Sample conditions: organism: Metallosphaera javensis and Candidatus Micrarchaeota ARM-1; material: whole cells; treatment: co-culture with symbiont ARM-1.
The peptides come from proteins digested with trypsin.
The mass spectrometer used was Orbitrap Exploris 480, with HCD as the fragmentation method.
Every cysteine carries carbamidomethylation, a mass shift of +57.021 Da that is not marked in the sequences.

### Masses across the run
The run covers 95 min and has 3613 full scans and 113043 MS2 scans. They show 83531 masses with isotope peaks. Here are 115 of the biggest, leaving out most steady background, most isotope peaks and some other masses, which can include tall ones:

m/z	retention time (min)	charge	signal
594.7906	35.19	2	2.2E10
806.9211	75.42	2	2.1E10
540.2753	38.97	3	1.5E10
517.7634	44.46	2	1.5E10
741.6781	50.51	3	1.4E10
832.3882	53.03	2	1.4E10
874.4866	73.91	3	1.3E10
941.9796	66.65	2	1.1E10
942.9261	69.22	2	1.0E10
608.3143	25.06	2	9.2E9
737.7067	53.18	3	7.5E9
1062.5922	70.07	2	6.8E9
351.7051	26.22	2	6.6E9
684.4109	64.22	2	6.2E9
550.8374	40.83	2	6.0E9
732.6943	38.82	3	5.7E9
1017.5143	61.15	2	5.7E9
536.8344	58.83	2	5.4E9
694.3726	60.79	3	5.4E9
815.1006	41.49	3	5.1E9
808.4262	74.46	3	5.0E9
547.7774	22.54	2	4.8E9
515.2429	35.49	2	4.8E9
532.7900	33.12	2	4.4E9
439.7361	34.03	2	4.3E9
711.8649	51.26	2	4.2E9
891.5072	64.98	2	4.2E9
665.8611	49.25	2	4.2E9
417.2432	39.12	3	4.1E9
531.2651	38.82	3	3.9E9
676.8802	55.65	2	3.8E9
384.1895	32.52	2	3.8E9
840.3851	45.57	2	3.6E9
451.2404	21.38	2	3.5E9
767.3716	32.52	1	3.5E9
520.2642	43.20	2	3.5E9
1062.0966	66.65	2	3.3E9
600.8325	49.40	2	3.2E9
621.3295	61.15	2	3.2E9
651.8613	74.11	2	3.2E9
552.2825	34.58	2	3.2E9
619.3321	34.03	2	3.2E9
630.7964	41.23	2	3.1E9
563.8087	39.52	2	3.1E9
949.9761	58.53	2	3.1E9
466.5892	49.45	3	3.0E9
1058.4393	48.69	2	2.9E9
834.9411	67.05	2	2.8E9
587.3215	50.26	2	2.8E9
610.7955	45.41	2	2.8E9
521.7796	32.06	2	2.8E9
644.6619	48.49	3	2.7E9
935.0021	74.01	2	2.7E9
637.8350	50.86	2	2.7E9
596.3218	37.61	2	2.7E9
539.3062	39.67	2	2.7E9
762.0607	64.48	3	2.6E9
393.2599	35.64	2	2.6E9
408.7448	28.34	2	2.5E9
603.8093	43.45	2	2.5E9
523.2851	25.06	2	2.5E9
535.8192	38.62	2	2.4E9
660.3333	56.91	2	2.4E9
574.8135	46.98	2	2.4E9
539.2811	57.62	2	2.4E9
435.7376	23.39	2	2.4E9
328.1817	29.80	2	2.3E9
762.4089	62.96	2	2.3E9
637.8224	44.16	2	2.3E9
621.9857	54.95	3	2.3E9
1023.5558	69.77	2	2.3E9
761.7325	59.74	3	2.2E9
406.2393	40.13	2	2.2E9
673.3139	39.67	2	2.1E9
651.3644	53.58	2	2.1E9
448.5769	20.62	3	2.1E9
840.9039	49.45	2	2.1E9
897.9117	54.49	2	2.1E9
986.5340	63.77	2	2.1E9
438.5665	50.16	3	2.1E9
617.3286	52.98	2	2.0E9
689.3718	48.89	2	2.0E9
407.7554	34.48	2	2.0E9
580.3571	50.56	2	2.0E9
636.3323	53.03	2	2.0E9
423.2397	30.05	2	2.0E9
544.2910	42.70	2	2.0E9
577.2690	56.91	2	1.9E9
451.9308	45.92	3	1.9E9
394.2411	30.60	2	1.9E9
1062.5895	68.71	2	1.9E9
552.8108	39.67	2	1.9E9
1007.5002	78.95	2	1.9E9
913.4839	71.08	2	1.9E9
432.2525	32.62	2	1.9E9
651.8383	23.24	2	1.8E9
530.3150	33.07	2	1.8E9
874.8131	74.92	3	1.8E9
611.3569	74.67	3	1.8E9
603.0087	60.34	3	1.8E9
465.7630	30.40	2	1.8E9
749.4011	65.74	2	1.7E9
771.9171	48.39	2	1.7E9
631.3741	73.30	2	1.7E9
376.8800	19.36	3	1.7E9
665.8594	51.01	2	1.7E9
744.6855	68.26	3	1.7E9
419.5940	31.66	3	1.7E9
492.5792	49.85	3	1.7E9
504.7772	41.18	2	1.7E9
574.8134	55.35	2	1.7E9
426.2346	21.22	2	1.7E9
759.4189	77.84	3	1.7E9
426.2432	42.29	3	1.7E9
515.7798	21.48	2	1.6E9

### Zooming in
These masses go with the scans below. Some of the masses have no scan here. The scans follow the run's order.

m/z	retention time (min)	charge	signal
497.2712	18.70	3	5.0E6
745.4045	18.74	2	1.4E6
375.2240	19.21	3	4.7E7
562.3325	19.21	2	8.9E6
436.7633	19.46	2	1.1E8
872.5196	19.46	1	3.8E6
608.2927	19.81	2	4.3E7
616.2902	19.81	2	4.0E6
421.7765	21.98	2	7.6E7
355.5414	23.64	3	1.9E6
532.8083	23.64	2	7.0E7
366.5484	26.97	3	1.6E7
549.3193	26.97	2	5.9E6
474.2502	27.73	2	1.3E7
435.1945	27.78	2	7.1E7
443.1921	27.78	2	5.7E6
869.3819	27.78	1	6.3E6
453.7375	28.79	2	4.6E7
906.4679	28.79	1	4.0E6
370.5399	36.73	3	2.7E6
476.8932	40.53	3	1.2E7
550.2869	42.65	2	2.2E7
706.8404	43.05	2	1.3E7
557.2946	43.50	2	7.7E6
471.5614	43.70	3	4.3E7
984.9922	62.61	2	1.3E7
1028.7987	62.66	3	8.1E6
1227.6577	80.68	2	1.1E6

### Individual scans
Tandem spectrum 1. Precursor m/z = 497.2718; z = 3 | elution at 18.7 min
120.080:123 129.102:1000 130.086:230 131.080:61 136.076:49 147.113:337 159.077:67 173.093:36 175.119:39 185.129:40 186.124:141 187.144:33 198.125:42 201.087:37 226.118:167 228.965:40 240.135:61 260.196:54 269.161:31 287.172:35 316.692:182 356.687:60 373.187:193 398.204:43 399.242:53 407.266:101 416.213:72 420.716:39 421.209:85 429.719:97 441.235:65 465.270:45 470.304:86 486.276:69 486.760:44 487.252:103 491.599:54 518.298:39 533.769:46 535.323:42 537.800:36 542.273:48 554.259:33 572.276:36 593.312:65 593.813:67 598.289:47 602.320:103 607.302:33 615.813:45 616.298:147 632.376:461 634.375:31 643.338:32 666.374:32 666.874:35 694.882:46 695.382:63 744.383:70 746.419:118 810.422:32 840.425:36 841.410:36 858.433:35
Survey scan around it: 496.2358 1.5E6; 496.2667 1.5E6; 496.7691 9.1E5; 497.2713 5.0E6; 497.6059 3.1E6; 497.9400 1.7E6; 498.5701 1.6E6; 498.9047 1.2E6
Annotation: y1 (147.113); y2 (260.196); y3 (407.266); y4 (535.323); y5 (632.376); y5^2 (316.692); y6 (746.419); y9^2 (537.800); y10^2 (602.320); y11^2 (666.374); y12^2 (694.882); b2 (159.077); b3 (287.172); b4 (416.213); b5 (487.252); b6 (616.298); b7 (744.383); b8 (858.433); b8^2 (429.719); b10^2 (542.273); b11^2 (615.813); y1-18 (129.102); y1-17 (130.086); y4-17 (518.298); y10-18^2 (593.312); y10-17^2 (593.813); b3-18 (269.161); b4-18 (398.204); b6-18 (598.289); b8-18 (840.425); b8-17 (841.410); b8-18^2 (420.716); b8-17^2 (421.209); b10-17^2 (533.769); b11-17^2 (607.302); a2 (131.080); prec-17^3 (491.599); int. EA-28 (173.093); int. GK (186.124); int. PQ-28 (198.125); int. EA (201.087); int. PQ (226.118); int. PQF (373.187); imm F (120.080); y11^2 isotope (666.874); y12^2 isotope (695.382)
Best match: TGKEAEKNPQFIK
Estimated confidence: high

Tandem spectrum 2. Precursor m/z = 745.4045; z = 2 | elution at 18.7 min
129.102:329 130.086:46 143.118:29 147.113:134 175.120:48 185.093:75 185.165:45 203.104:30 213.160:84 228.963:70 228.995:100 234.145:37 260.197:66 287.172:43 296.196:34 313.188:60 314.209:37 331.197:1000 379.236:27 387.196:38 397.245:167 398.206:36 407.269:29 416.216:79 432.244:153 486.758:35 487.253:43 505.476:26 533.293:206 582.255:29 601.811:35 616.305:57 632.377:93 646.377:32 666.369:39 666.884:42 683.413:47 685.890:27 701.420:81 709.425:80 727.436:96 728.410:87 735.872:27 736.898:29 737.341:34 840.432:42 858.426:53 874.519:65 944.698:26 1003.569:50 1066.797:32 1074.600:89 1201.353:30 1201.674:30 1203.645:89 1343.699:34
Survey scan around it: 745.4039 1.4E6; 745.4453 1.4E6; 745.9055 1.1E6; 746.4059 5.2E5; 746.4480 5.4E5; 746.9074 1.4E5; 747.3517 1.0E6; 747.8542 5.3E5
Same neutral mass as scan 1, in a different charge state and at about the same time. Shared peaks include scan 1's b5, b6, b8, y1, y2, y3, y5 and y11^2.
Annotation: y1 (147.113); y2 (260.197); y3 (407.269); y5 (632.377); y7 (874.519); y8 (1003.569); y9 (1074.600); y10 (1203.645); y11^2 (666.369); b3 (287.172); b4 (416.216); b5 (487.253); b6 (616.305); b8 (858.426); b12 (1343.699); y1-18 (129.102); y1-17 (130.086); b4-18 (398.206); b8-18 (840.432); prec-17^2 (736.898)
Best match: TGKEAEKNPQFIK
Estimated confidence: high

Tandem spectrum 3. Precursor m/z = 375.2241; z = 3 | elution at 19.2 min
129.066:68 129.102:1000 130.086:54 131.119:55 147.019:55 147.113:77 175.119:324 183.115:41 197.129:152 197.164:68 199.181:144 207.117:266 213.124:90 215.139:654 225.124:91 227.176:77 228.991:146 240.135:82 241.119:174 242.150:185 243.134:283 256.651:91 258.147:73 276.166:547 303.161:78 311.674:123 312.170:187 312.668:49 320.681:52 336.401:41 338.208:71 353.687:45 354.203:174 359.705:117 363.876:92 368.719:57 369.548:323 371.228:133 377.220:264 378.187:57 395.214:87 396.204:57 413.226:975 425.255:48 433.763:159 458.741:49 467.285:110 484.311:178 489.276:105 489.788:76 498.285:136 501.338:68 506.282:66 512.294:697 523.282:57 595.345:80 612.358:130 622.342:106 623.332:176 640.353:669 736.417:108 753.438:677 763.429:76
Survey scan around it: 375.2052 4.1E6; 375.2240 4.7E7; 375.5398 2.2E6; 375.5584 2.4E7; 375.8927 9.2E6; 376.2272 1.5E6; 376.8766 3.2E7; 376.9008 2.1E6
Annotation: y1 (175.119); y2 (276.166); y3 (413.226); y3^2 (207.117); y4 (512.294); y4^2 (256.651); y5 (640.353); y5^2 (320.681); y6 (753.438); y6^2 (377.220); y7^2 (433.763); y8^2 (498.285); b2 (258.147); b3 (371.228); b4 (484.311); y3-18 (395.214); y3-17 (396.204); y5-18 (622.342); y5-17 (623.332); y5-18^2 (311.674); y5-17^2 (312.170); y6-17 (736.417); y7-17^2 (425.255); y8-18^2 (489.276); b2-18 (240.135); b2-17 (241.119); b3-17 (354.203); b4-17 (467.285); b5-17 (595.345); prec-17^3 (369.548); int. IL-28 (199.181); int. EI-28 (215.139); int. EI-18 (225.124); int. IL (227.176); int. LQ (242.150); int. EI (243.134)
Best match: KEILQVHTR
Estimated confidence: high

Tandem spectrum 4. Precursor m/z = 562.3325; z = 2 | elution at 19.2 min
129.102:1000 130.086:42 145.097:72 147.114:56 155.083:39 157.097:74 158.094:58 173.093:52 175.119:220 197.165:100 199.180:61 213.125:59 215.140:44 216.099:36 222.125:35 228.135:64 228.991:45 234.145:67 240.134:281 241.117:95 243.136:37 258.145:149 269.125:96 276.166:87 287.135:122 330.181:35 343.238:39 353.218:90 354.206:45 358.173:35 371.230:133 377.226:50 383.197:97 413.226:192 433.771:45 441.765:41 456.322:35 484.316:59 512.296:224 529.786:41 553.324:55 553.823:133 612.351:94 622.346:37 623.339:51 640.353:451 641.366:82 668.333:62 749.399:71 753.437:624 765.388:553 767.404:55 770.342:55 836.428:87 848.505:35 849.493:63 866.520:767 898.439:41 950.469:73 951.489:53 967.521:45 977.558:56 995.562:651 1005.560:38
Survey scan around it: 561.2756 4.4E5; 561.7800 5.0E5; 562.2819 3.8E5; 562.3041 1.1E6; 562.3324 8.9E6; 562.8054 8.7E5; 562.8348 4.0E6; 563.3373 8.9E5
The same neutral mass as scan 3, in a different charge state and at about the same time. Recurring here: that scan's y1, y2, y3, y4, y5, y6, y6^2 and y7^2.
Annotation: y1 (175.119); y2 (276.166); y3 (413.226); y4 (512.296); y5 (640.353); y6 (753.437); y6^2 (377.226); y7 (866.520); y7^2 (433.771); y8 (995.562); b2 (258.145); b3 (371.230); b4 (484.316); b7 (848.505); y1-17 (158.094); y5-18 (622.346); y7-17 (849.493); y8-18 (977.558); b2-18 (240.134); b2-17 (241.117); b3-18 (353.218); b3-17 (354.206); b4-17^2 (234.145); a3 (343.238); a4 (456.322); prec-18^2 (553.324); prec-17^2 (553.823); int. EI-28 (215.140); int. QV (228.135); int. EI (243.136)
Best match: KEILQVHTR
Estimated confidence: high

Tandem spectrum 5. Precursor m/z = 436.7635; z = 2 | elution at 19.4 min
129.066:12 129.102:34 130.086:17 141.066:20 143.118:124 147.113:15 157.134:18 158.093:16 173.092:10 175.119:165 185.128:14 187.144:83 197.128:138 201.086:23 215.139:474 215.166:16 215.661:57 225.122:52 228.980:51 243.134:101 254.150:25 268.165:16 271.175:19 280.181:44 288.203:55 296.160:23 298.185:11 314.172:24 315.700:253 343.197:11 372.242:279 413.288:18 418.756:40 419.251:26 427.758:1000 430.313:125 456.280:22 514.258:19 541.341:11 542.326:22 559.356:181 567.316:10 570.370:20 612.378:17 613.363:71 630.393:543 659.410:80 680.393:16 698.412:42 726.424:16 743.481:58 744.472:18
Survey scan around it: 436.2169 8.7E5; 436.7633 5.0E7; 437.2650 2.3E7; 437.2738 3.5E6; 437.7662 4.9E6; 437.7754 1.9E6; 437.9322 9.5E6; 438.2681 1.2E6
Annotation: y1 (175.119); y2 (288.203); y3 (430.313); y4 (559.356); y4^2 (280.181); y5 (630.393); y5^2 (315.700); y6 (743.481); y6^2 (372.242); b2 (243.134); b3 (314.172); b6 (698.412); y1-17 (158.093); y2-17 (271.175); y3-17 (413.288); y4-18 (541.341); y4-17 (542.326); y5-18 (612.378); y5-17 (613.363); b2-18 (225.122); b3-18 (296.160); b5-18 (567.316); b6-18 (680.393); a2 (215.139); prec-18^2 (427.758); int. LA-28 (157.134); int. AE-28 (173.092); int. LA (185.128); int. AE (201.086); int. AEK(me) (343.197); int. LAEK(me) (456.280)
Best match: ELAEK(me)IR
Estimated confidence: fairly high

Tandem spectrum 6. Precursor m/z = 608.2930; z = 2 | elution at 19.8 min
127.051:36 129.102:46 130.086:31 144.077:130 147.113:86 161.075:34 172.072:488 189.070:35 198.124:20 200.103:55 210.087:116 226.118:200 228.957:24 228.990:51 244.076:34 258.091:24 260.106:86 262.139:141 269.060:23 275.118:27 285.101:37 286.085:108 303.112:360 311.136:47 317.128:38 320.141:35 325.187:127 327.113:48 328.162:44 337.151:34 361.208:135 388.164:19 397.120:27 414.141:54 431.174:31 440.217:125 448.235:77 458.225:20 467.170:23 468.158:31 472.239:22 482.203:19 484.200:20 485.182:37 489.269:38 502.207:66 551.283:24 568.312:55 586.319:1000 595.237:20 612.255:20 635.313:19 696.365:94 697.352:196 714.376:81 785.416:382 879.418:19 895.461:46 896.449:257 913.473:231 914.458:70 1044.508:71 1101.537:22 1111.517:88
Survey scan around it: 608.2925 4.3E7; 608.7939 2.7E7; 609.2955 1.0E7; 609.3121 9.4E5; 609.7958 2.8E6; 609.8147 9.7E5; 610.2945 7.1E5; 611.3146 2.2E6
Annotation: y1 (147.113); y2 (262.139); y3 (361.208); y4 (489.269); y5 (586.319); y6 (714.376); y7 (785.416); y8 (913.473); y9 (1044.508); y10 (1101.537); b2 (172.072); b3 (303.112); b4 (431.174); b5 (502.207); y1-18 (129.102); y1-17 (130.086); y4-17 (472.239); y5-18 (568.312); y6-18 (696.365); y6-17 (697.352); y8-18 (895.461); y8-17 (896.449); y8-18^2 (448.235); b3-18 (285.101); b3-17 (286.085); b4-17 (414.141); b5-18 (484.200); b5-17 (485.182); b6-18 (612.255); a2 (144.077); a3 (275.118); int. GM-28 (161.075); int. GM (189.070); int. QP-28 (198.124); int. QA (200.103); int. QP (226.118); int. MQ (260.106); int. GMQ (317.128); int. PQV (325.187); int. QAQ (328.162); int. GMQA (388.164); int. PQVD (440.217)
Best match: NGMQAQPQVDK
Estimated confidence: high

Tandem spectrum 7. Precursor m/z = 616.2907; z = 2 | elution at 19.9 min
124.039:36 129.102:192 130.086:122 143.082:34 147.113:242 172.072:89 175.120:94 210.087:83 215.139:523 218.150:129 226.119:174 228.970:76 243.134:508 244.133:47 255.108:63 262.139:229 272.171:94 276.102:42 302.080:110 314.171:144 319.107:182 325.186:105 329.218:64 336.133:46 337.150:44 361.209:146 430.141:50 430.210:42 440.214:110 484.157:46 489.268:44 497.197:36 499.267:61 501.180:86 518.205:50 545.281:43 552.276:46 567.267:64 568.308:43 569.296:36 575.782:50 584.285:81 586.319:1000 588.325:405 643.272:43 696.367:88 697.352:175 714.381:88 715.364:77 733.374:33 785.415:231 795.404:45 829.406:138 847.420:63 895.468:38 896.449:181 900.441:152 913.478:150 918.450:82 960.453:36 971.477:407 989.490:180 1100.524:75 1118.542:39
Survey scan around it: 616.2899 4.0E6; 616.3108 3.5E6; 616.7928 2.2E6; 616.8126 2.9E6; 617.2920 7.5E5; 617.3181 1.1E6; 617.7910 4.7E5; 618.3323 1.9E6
Against scan 6, the neutral mass is about 16.00 Da heavier. The peaks in common include scan 6's y1, y2, y3, y4, y5, y6, y7 and y8. Moved by the same mass: scan 6's b3 to 319.107, b5 to 518.205.
Annotation: y1 (147.113); y2 (262.139); y3 (361.209); y4 (489.268); y5 (586.319); y6 (714.381); y7 (785.415); y8 (913.478); b2 (172.072); b3 (319.107); b5 (518.205); y1-18 (129.102); y1-17 (130.086); y2-18 (244.133); y5-18 (568.308); y5-17 (569.296); y6-18 (696.367); y6-17 (697.352); y8-18 (895.468); y8-17 (896.449); b3-64 (255.108); b3-17 (302.080); b4-17 (430.141); b5-17 (501.180); int. QP (226.119); int. M(ox)Q (276.102); int. PQV (325.186); int. PQVD (440.214)
Best match: NGM(ox)QAQPQVDK
Estimated confidence: high

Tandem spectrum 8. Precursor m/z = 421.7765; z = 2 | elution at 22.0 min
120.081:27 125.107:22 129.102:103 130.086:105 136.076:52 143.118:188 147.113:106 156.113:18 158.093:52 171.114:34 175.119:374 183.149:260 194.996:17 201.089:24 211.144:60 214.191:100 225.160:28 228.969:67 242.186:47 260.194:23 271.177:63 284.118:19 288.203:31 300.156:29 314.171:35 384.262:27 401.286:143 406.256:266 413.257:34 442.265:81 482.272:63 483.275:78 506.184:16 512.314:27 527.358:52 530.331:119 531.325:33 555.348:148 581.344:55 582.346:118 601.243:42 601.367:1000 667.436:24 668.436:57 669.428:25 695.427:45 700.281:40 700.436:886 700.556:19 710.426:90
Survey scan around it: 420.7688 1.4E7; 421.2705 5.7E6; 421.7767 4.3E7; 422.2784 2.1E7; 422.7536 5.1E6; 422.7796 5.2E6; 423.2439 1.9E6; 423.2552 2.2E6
Annotation: y1 (175.119); y2 (288.203); y3 (401.286); y4 (530.331); y5 (601.367); y6 (700.436); b2 (242.186); b4 (442.265); b5 (555.348); b6 (668.436); y1-17 (158.093); y2-17 (271.177); y3-17 (384.262); y4-18 (512.314); b2-17 (225.160); a2 (214.191); a5 (527.358); prec-17^2 (413.257); int. VA-28 (143.118); int. VA (171.114); int. AE (201.089); int. VAE (300.156); int. AEL (314.171)
Best match: K(me)VAELIR
Estimated confidence: fairly high

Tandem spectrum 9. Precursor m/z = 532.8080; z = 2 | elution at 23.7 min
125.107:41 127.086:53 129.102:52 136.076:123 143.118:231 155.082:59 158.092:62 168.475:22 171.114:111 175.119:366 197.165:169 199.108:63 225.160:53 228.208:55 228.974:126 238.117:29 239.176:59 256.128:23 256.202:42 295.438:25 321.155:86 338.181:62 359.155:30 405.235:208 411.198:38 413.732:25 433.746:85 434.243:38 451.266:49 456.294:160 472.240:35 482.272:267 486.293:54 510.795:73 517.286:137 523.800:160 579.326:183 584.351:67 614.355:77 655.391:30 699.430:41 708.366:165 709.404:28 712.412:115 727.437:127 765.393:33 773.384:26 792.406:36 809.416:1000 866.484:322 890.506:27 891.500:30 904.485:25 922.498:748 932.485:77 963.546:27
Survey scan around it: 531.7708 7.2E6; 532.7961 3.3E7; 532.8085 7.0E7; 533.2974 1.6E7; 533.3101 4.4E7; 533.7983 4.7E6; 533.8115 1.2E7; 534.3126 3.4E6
Annotation: y1 (175.119); y2 (338.181); y3 (451.266); y4 (579.326); y5 (708.366); y6 (809.416); y7 (922.498); b2 (256.202); b4 (486.293); b5 (614.355); b6 (727.437); b7 (890.506); y1-17 (158.092); y2-17 (321.155); y3-17 (434.243); y7-18 (904.485); b2-17 (239.176); a2 (228.208); prec-18^2 (523.800); int. TEQ (359.155); int. LTEQ (472.240); imm Y (136.076)
Best match: K(me)LTEQLYR
Estimated confidence: fairly high

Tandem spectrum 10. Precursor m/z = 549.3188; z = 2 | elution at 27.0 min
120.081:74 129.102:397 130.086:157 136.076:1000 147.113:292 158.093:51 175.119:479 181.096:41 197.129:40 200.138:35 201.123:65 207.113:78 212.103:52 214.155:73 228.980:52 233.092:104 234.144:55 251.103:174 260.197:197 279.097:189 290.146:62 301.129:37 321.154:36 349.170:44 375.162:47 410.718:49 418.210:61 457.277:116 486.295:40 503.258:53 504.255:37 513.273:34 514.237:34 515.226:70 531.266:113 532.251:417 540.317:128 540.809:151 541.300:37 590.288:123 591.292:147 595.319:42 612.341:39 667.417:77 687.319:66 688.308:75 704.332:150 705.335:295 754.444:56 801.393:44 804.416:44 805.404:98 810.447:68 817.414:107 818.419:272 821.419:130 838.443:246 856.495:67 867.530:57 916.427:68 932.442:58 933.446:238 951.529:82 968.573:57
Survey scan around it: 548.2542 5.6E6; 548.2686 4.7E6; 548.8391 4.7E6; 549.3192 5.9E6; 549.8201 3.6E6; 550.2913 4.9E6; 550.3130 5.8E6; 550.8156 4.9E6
Annotation: y1 (147.113); y2 (260.197); y4 (486.295); y7 (856.495); b4 (513.273); b5 (612.341); b7 (838.443); b8 (951.529); y1-18 (129.102); y1-17 (130.086); b5-17 (595.319); b7-17 (821.419); b7-18^2 (410.718); a2 (214.155); a7 (810.447); prec-18^2 (540.317); prec-17^2 (540.809)
Best match: QIDRVPELK
Estimated confidence: high
Apparently also in the isolation window: KTLSPLPNVK, 2+, precursor 548.84. Ions: y4 (457.277); y6 (667.417); y7 (754.444); y8 (867.530); y9 (968.573)

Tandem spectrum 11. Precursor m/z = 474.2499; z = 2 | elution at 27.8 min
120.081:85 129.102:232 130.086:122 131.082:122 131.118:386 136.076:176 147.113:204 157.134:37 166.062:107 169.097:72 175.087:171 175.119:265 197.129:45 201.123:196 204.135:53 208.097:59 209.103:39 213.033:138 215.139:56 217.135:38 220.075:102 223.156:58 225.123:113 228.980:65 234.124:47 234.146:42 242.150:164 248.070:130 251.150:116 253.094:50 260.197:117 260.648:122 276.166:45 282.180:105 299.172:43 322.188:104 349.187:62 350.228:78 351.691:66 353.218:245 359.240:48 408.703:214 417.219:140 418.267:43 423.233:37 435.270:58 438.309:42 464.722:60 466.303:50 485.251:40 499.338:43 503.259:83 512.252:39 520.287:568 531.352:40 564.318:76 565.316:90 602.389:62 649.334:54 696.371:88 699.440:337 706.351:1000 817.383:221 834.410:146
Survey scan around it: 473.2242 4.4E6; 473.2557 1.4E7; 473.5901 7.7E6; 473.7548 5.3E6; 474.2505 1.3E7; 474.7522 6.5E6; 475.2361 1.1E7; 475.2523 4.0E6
Annotation: y1 (175.119); y2 (276.166); y3 (423.233); y4 (520.287); y4^2 (260.648); y5 (649.334); y6 (706.351); y7 (834.410); b2 (242.150); b3 (299.172); y4-17 (503.259); y7-17 (817.383); y7-18^2 (408.703); b2-17 (225.123); imm F (120.081)
Best match: LQGEPFTR
Estimated confidence: high

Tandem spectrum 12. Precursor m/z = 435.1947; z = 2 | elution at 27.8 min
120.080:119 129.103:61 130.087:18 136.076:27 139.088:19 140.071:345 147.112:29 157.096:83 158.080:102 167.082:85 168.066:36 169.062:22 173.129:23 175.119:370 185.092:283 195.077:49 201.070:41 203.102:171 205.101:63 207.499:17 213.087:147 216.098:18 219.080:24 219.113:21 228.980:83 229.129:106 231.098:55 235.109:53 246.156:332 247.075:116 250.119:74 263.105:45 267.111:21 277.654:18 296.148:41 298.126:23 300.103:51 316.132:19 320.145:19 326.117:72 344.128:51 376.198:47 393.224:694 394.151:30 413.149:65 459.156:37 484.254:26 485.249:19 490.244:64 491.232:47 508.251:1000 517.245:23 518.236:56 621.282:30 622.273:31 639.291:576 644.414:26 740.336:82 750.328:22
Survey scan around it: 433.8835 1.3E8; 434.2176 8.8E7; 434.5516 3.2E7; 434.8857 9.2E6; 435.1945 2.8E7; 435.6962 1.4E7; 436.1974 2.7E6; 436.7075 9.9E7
Annotation: y1 (175.119); y2 (246.156); y3 (393.224); y4 (508.251); y5 (639.291); y6 (740.336); b2 (231.098); y2-17 (229.129); y3-17 (376.198); y4-18 (490.244); y5-18 (621.282); b2-18 (213.087); b3-18 (344.128); b4-18 (459.156); a2 (203.102); int. MD-28 (219.080); int. FA (219.113); int. DF-28 (235.109); int. MD (247.075); int. DF (263.105); imm F (120.080)
Best match: ETMDFAR
Estimated confidence: high

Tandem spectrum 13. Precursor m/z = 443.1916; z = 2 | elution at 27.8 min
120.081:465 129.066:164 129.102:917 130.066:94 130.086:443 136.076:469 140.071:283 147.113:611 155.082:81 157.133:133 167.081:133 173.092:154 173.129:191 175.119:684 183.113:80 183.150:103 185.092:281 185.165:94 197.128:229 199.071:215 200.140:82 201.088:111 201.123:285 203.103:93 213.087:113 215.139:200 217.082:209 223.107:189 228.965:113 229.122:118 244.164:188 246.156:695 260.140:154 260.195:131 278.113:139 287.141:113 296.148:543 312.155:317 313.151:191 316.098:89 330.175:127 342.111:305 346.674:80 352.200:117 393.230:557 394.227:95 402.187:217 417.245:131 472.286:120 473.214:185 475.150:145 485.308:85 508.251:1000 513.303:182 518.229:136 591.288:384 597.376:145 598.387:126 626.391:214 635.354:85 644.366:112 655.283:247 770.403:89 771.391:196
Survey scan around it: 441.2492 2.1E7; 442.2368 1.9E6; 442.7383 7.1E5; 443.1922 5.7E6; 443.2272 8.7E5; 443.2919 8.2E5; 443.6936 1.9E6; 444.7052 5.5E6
Against scan 12, this peptide measures about 15.99 Da heavier. The peaks in common include that scan's y1, y2 and y4. Moved by the same mass: scan 12's y5 to 655.283.
Annotation: y1 (175.119); y2 (246.156); y4 (508.251); y5 (655.283); y5-64 (591.288); b2-18 (213.087); b4-18 (475.150); a2 (203.103); imm F (120.081)
Best match: ETM(ox)DFAR
Estimated confidence: high

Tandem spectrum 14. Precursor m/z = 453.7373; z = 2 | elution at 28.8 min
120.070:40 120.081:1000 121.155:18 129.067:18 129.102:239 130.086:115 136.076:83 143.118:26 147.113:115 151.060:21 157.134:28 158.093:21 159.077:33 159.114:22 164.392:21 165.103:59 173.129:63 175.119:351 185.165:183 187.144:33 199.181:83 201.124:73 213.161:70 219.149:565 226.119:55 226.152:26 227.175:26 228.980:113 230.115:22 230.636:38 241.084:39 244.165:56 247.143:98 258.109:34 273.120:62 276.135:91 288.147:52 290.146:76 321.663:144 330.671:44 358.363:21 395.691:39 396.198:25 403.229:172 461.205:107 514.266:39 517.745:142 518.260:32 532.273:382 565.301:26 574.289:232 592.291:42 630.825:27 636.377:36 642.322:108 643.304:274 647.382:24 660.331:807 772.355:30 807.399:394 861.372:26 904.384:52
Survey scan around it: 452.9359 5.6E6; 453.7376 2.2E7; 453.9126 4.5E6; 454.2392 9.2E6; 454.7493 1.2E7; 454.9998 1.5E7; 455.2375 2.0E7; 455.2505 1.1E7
Annotation: y1 (175.119); y2 (290.146); y3 (403.229); y4 (532.273); y5 (660.331); y5^2 (330.671); y6 (807.399); b2 (247.143); y1-17 (158.093); y2-17 (273.120); y4-18 (514.266); y5-18 (642.322); y5-17 (643.304); y5-18^2 (321.663); y6-17^2 (395.691); a2 (219.149); int. QE-28 (230.115); int. QE (258.109); int. FQ (276.135); int. FQEL (518.260); imm F (120.081)
Best match: VFQELDR
Estimated confidence: high

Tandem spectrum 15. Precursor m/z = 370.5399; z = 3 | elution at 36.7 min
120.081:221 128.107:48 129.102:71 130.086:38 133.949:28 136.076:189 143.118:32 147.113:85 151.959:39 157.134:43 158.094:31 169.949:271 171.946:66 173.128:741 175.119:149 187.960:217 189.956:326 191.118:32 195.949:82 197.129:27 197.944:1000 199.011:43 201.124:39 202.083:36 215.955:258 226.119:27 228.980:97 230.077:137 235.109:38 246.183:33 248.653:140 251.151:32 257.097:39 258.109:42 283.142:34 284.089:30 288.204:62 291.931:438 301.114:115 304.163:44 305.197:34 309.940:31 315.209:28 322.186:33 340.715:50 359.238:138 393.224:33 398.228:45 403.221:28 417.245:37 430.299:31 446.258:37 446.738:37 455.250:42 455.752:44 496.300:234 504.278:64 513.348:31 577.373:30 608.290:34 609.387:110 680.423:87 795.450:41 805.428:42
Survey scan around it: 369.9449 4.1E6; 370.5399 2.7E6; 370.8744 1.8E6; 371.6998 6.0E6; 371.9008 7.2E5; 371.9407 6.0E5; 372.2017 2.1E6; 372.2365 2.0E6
Annotation: y1 (175.119); y2 (288.204); y3 (359.238); y4 (496.300); y4^2 (248.653); y5 (609.387); y5^2 (305.197); y6 (680.423); y6^2 (340.715); y7 (795.450); y7^2 (398.228); y8^2 (455.250); b2 (201.124); y1-17 (158.094); y8-17^2 (446.738); a2 (173.128); int. NDA (301.114); int. ALH (322.186); int. ALHA (393.224); y8^2 isotope (455.752)
Best match: SINDALHALR
Estimated confidence: high

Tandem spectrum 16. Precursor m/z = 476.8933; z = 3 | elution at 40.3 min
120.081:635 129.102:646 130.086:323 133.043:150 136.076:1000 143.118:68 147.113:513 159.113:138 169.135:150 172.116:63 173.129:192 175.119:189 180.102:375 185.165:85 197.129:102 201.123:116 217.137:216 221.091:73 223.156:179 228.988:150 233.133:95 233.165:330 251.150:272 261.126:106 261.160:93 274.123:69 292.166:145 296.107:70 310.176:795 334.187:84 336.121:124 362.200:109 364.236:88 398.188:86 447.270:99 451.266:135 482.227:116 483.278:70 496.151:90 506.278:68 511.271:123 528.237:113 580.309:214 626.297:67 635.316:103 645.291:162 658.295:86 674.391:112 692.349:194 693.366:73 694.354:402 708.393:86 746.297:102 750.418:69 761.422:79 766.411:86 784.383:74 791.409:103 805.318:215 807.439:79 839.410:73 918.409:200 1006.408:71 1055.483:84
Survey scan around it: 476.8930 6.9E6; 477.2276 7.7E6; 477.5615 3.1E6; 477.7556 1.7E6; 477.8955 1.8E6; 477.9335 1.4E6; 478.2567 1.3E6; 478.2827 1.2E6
Annotation: y1 (147.113); y2 (310.176); y4 (482.227); y5 (645.291); y6 (805.318); y7 (918.409); y8^2 (528.237); y10^2 (658.295); b2 (261.126); b4 (511.271); b6 (784.383); y1-18 (129.102); y1-17 (130.086); y2-18 (292.166); y10-64^2 (626.297); b2-64 (197.129); b4-64 (447.270); a2 (233.133); a4 (483.278); int. YGD (336.121); int. LHI (364.236); int. M(ox)LH (398.188); int. CYGD (496.151); imm C(cam) (133.043); imm Y (136.076)
Best match: LM(ox)LHICYGDYK
Estimated confidence: high

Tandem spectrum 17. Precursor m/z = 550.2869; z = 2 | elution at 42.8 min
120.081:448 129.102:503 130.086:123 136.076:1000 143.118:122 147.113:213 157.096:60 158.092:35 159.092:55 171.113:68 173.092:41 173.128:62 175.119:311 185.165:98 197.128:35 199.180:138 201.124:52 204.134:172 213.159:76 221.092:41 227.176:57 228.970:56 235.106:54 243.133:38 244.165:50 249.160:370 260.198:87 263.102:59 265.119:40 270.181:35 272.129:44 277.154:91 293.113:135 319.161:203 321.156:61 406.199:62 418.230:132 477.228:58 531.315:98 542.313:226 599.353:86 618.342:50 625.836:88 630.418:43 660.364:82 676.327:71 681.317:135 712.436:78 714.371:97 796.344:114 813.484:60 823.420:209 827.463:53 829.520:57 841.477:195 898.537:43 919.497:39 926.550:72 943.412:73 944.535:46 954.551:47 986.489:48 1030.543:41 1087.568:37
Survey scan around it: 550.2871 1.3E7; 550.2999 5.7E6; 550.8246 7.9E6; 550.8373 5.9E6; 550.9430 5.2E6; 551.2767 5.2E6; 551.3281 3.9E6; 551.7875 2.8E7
Annotation: y1 (147.113); y2 (204.134); y3 (319.161); y4 (418.230); y5 (531.315); y6 (660.364); y7 (823.420); y8 (986.489); b2 (277.154); y1-18 (129.102); y1-17 (130.086); a2 (249.160); int. YEI (406.199); imm Y (136.076)
Best match: LYYEIVDGK
Estimated confidence: high

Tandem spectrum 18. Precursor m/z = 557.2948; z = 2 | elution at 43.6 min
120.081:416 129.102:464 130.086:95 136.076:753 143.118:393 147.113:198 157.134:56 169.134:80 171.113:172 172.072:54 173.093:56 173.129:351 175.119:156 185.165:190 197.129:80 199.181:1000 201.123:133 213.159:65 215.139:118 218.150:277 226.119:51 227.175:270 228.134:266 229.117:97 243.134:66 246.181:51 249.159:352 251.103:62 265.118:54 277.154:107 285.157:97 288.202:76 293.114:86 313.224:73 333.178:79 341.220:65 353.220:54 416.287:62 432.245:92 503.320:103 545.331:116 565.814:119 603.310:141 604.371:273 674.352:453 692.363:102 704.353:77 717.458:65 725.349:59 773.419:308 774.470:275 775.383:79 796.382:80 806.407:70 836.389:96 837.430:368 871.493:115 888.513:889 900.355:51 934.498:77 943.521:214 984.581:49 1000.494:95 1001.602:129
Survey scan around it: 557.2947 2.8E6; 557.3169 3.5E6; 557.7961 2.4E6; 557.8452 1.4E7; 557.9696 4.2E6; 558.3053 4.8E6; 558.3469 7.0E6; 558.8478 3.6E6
Annotation: no ion series assigned
Best match: unknown

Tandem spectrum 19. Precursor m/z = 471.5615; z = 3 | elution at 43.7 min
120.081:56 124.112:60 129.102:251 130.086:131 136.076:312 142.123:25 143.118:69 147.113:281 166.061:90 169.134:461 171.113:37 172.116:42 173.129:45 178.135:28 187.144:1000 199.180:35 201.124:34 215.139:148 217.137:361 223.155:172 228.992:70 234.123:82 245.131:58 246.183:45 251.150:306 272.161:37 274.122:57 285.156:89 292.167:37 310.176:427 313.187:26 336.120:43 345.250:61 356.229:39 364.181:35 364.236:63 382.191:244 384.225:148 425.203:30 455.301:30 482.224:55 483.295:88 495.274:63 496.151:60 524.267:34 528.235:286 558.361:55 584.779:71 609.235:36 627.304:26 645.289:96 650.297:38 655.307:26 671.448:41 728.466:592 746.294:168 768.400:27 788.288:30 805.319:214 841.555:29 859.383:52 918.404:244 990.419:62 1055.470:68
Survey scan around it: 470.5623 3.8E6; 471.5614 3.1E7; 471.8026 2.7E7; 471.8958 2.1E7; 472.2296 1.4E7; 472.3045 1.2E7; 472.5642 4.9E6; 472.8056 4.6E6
Relative to scan 16, this peptide measures about 16.00 Da lighter. Recurring here: scan 16's y1, y2, y4, y5, y6, y7 and y8^2. Moved by the same mass, divided by the ion's charge: that scan's b2 to 245.131, b4 to 495.274, y10^2 to 650.297.
Annotation: y1 (147.113); y2 (310.176); y3 (425.203); y4 (482.224); y5 (645.289); y6 (805.319); y7 (918.404); y8 (1055.470); y8^2 (528.235); y9^2 (584.779); y10^2 (650.297); b2 (245.131); b4 (495.274); y1-18 (129.102); y1-17 (130.086); y2-18 (292.167); y6-17 (788.288); a2 (217.137); int. YGD (336.120); int. LHI (364.236); int. MLH (382.191); int. CYGD (496.151); int. LHIC (524.267); imm Y (136.076)
Best match: LMLHICYGDYK
Estimated confidence: high

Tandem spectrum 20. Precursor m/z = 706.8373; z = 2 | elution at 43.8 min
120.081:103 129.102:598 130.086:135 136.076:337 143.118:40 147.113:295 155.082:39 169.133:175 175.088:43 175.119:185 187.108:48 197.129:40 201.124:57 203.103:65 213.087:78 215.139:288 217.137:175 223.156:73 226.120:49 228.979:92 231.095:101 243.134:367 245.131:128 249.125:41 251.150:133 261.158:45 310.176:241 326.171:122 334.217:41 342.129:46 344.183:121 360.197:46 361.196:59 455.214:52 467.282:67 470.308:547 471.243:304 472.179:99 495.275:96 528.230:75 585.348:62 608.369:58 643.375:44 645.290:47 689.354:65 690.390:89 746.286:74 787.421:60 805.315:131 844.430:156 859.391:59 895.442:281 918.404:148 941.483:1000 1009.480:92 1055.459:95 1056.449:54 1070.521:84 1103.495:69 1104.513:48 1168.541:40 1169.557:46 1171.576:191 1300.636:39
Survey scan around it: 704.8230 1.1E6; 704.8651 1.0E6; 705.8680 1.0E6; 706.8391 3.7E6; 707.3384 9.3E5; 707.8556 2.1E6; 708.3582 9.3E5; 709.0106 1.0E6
Same neutral mass as scan 19, in a different charge state and at about the same time. Recurring here: scan 19's b4, y1, y2, y5, y6, y7, y8 and y8^2.
Annotation: y1 (147.113); y2 (310.176); y5 (645.290); y6 (805.315); y7 (918.404); y8 (1055.459); y8^2 (528.230); y9 (1168.541); b2 (245.131); b4 (495.275); b5 (608.369); b9 (1103.495); y1-18 (129.102); y1-17 (130.086); a2 (217.137); a4 (467.282); imm Y (136.076)
Best match: LMLHICYGDYK
Estimated confidence: high

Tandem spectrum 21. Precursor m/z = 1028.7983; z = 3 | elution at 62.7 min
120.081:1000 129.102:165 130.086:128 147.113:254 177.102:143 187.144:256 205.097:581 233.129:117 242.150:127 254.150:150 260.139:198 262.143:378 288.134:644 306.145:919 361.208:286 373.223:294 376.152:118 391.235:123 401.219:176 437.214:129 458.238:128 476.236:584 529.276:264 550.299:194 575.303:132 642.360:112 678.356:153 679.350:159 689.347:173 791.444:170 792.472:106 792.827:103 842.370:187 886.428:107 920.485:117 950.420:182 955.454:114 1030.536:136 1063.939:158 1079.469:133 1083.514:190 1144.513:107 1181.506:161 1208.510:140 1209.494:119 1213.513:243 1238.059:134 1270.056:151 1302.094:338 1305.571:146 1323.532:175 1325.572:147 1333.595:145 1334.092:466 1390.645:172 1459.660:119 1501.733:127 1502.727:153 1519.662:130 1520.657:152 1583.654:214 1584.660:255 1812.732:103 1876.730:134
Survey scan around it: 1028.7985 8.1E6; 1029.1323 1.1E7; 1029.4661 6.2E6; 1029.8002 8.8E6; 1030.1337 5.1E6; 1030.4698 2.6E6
Annotation: no ion series assigned
Best match: unidentified

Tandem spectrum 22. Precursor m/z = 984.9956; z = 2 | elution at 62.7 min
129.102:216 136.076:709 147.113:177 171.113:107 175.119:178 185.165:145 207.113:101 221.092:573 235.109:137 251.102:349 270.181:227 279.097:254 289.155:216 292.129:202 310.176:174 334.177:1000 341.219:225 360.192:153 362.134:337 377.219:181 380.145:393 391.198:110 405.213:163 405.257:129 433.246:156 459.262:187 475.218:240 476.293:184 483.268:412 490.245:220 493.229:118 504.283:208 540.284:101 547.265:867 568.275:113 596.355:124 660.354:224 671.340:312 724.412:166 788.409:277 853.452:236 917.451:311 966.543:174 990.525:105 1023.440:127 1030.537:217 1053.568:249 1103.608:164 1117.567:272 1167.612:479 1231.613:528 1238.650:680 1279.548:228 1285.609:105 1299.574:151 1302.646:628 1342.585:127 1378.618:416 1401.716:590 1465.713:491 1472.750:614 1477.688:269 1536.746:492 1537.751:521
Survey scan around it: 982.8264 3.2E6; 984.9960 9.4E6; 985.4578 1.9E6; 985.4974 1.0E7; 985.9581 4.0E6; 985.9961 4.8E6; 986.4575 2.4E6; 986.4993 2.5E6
Annotation: y1 (175.119); y4 (490.245); y5 (547.265); y6 (660.354); y7 (788.409); y8 (917.451); y9 (1030.537); y10 (1117.567); y11 (1231.613); y12 (1302.646); y13 (1465.713); y14 (1536.746); b2 (221.092); b3 (334.177); b4 (433.246); b5 (504.283); y5-64 (483.268); y6-64 (596.355); y7-64 (724.412); y8-64 (853.452); y9-64 (966.543); y10-64 (1053.568); y11-64 (1167.612); y12-64 (1238.650); y13-64 (1401.716); y14-64 (1472.750); int. GL (171.113); int. AY-28 (207.113); int. AY (235.109); int. GLV (270.181); int. GLVA (341.219); int. VAYA (405.213); imm Y (136.076); y14 isotope (1537.751)
Best match: YGLVAYANSLEQIGPM(ox)AR
Estimated confidence: high

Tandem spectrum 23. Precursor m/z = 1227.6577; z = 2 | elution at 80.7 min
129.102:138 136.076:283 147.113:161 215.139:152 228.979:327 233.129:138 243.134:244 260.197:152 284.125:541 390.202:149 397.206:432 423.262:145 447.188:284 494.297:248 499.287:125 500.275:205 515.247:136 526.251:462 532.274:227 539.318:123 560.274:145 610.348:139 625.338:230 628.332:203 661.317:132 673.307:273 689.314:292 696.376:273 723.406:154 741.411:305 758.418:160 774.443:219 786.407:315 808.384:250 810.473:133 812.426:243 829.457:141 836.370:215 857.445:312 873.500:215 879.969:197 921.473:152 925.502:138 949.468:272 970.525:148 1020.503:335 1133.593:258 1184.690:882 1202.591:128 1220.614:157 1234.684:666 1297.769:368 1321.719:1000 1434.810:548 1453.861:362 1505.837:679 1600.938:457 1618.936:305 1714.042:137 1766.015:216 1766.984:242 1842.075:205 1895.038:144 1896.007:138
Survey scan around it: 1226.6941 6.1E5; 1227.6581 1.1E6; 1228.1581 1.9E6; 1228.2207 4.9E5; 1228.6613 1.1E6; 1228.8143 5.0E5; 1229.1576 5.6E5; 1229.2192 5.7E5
Annotation: y1 (147.113); y2 (260.197); y3 (423.262); y4 (494.297); y5 (625.338); y6 (696.376); y11 (1234.684); y12 (1321.719); y13 (1434.810); y14 (1505.837); y15 (1618.936); y16 (1766.015); y17 (1895.038); b4 (447.188); b5 (560.274); b6 (689.314); b8 (949.468); b9 (1020.503); b10 (1133.593); b11 (1220.614); y1-18 (129.102); a2 (233.129); a5 (532.274); a6 (661.317); a8 (921.473); int. LT (215.139); int. EL (243.134); int. PGE (284.125); int. LEF (390.202); int. PGEL (397.206); int. PGELE (526.251); int. PLTNL (539.318); imm Y (136.076)
Best match: YPGELEFLAISPLTNLAMAYLK
Estimated confidence: high

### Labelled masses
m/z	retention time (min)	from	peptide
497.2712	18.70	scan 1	TGKEAEKNPQFIK
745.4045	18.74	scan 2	TGKEAEKNPQFIK
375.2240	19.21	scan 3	KEILQVHTR
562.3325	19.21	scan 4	KEILQVHTR
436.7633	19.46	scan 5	ELAEK(me)IR
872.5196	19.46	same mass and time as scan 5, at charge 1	ELAEK(me)IR
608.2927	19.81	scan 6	NGMQAQPQVDK
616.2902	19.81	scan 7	NGM(ox)QAQPQVDK
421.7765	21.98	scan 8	K(me)VAELIR
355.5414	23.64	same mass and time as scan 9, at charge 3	K(me)LTEQLYR
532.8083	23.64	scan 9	K(me)LTEQLYR
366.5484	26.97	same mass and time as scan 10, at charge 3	QIDRVPELK
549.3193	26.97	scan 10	QIDRVPELK
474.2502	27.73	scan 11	LQGEPFTR
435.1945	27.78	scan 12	ETMDFAR
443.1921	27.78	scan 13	ETM(ox)DFAR
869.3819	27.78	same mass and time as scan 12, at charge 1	ETMDFAR
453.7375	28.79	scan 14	VFQELDR
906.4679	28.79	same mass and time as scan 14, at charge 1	VFQELDR
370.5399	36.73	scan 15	SINDALHALR
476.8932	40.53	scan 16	LM(ox)LHICYGDYK
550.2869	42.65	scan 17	LYYEIVDGK
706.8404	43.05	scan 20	LMLHICYGDYK
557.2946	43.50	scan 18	unassigned
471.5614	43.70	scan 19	LMLHICYGDYK
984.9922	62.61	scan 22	YGLVAYANSLEQIGPM(ox)AR
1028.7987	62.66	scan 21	unassigned
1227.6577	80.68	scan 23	YPGELEFLAISPLTNLAMAYLK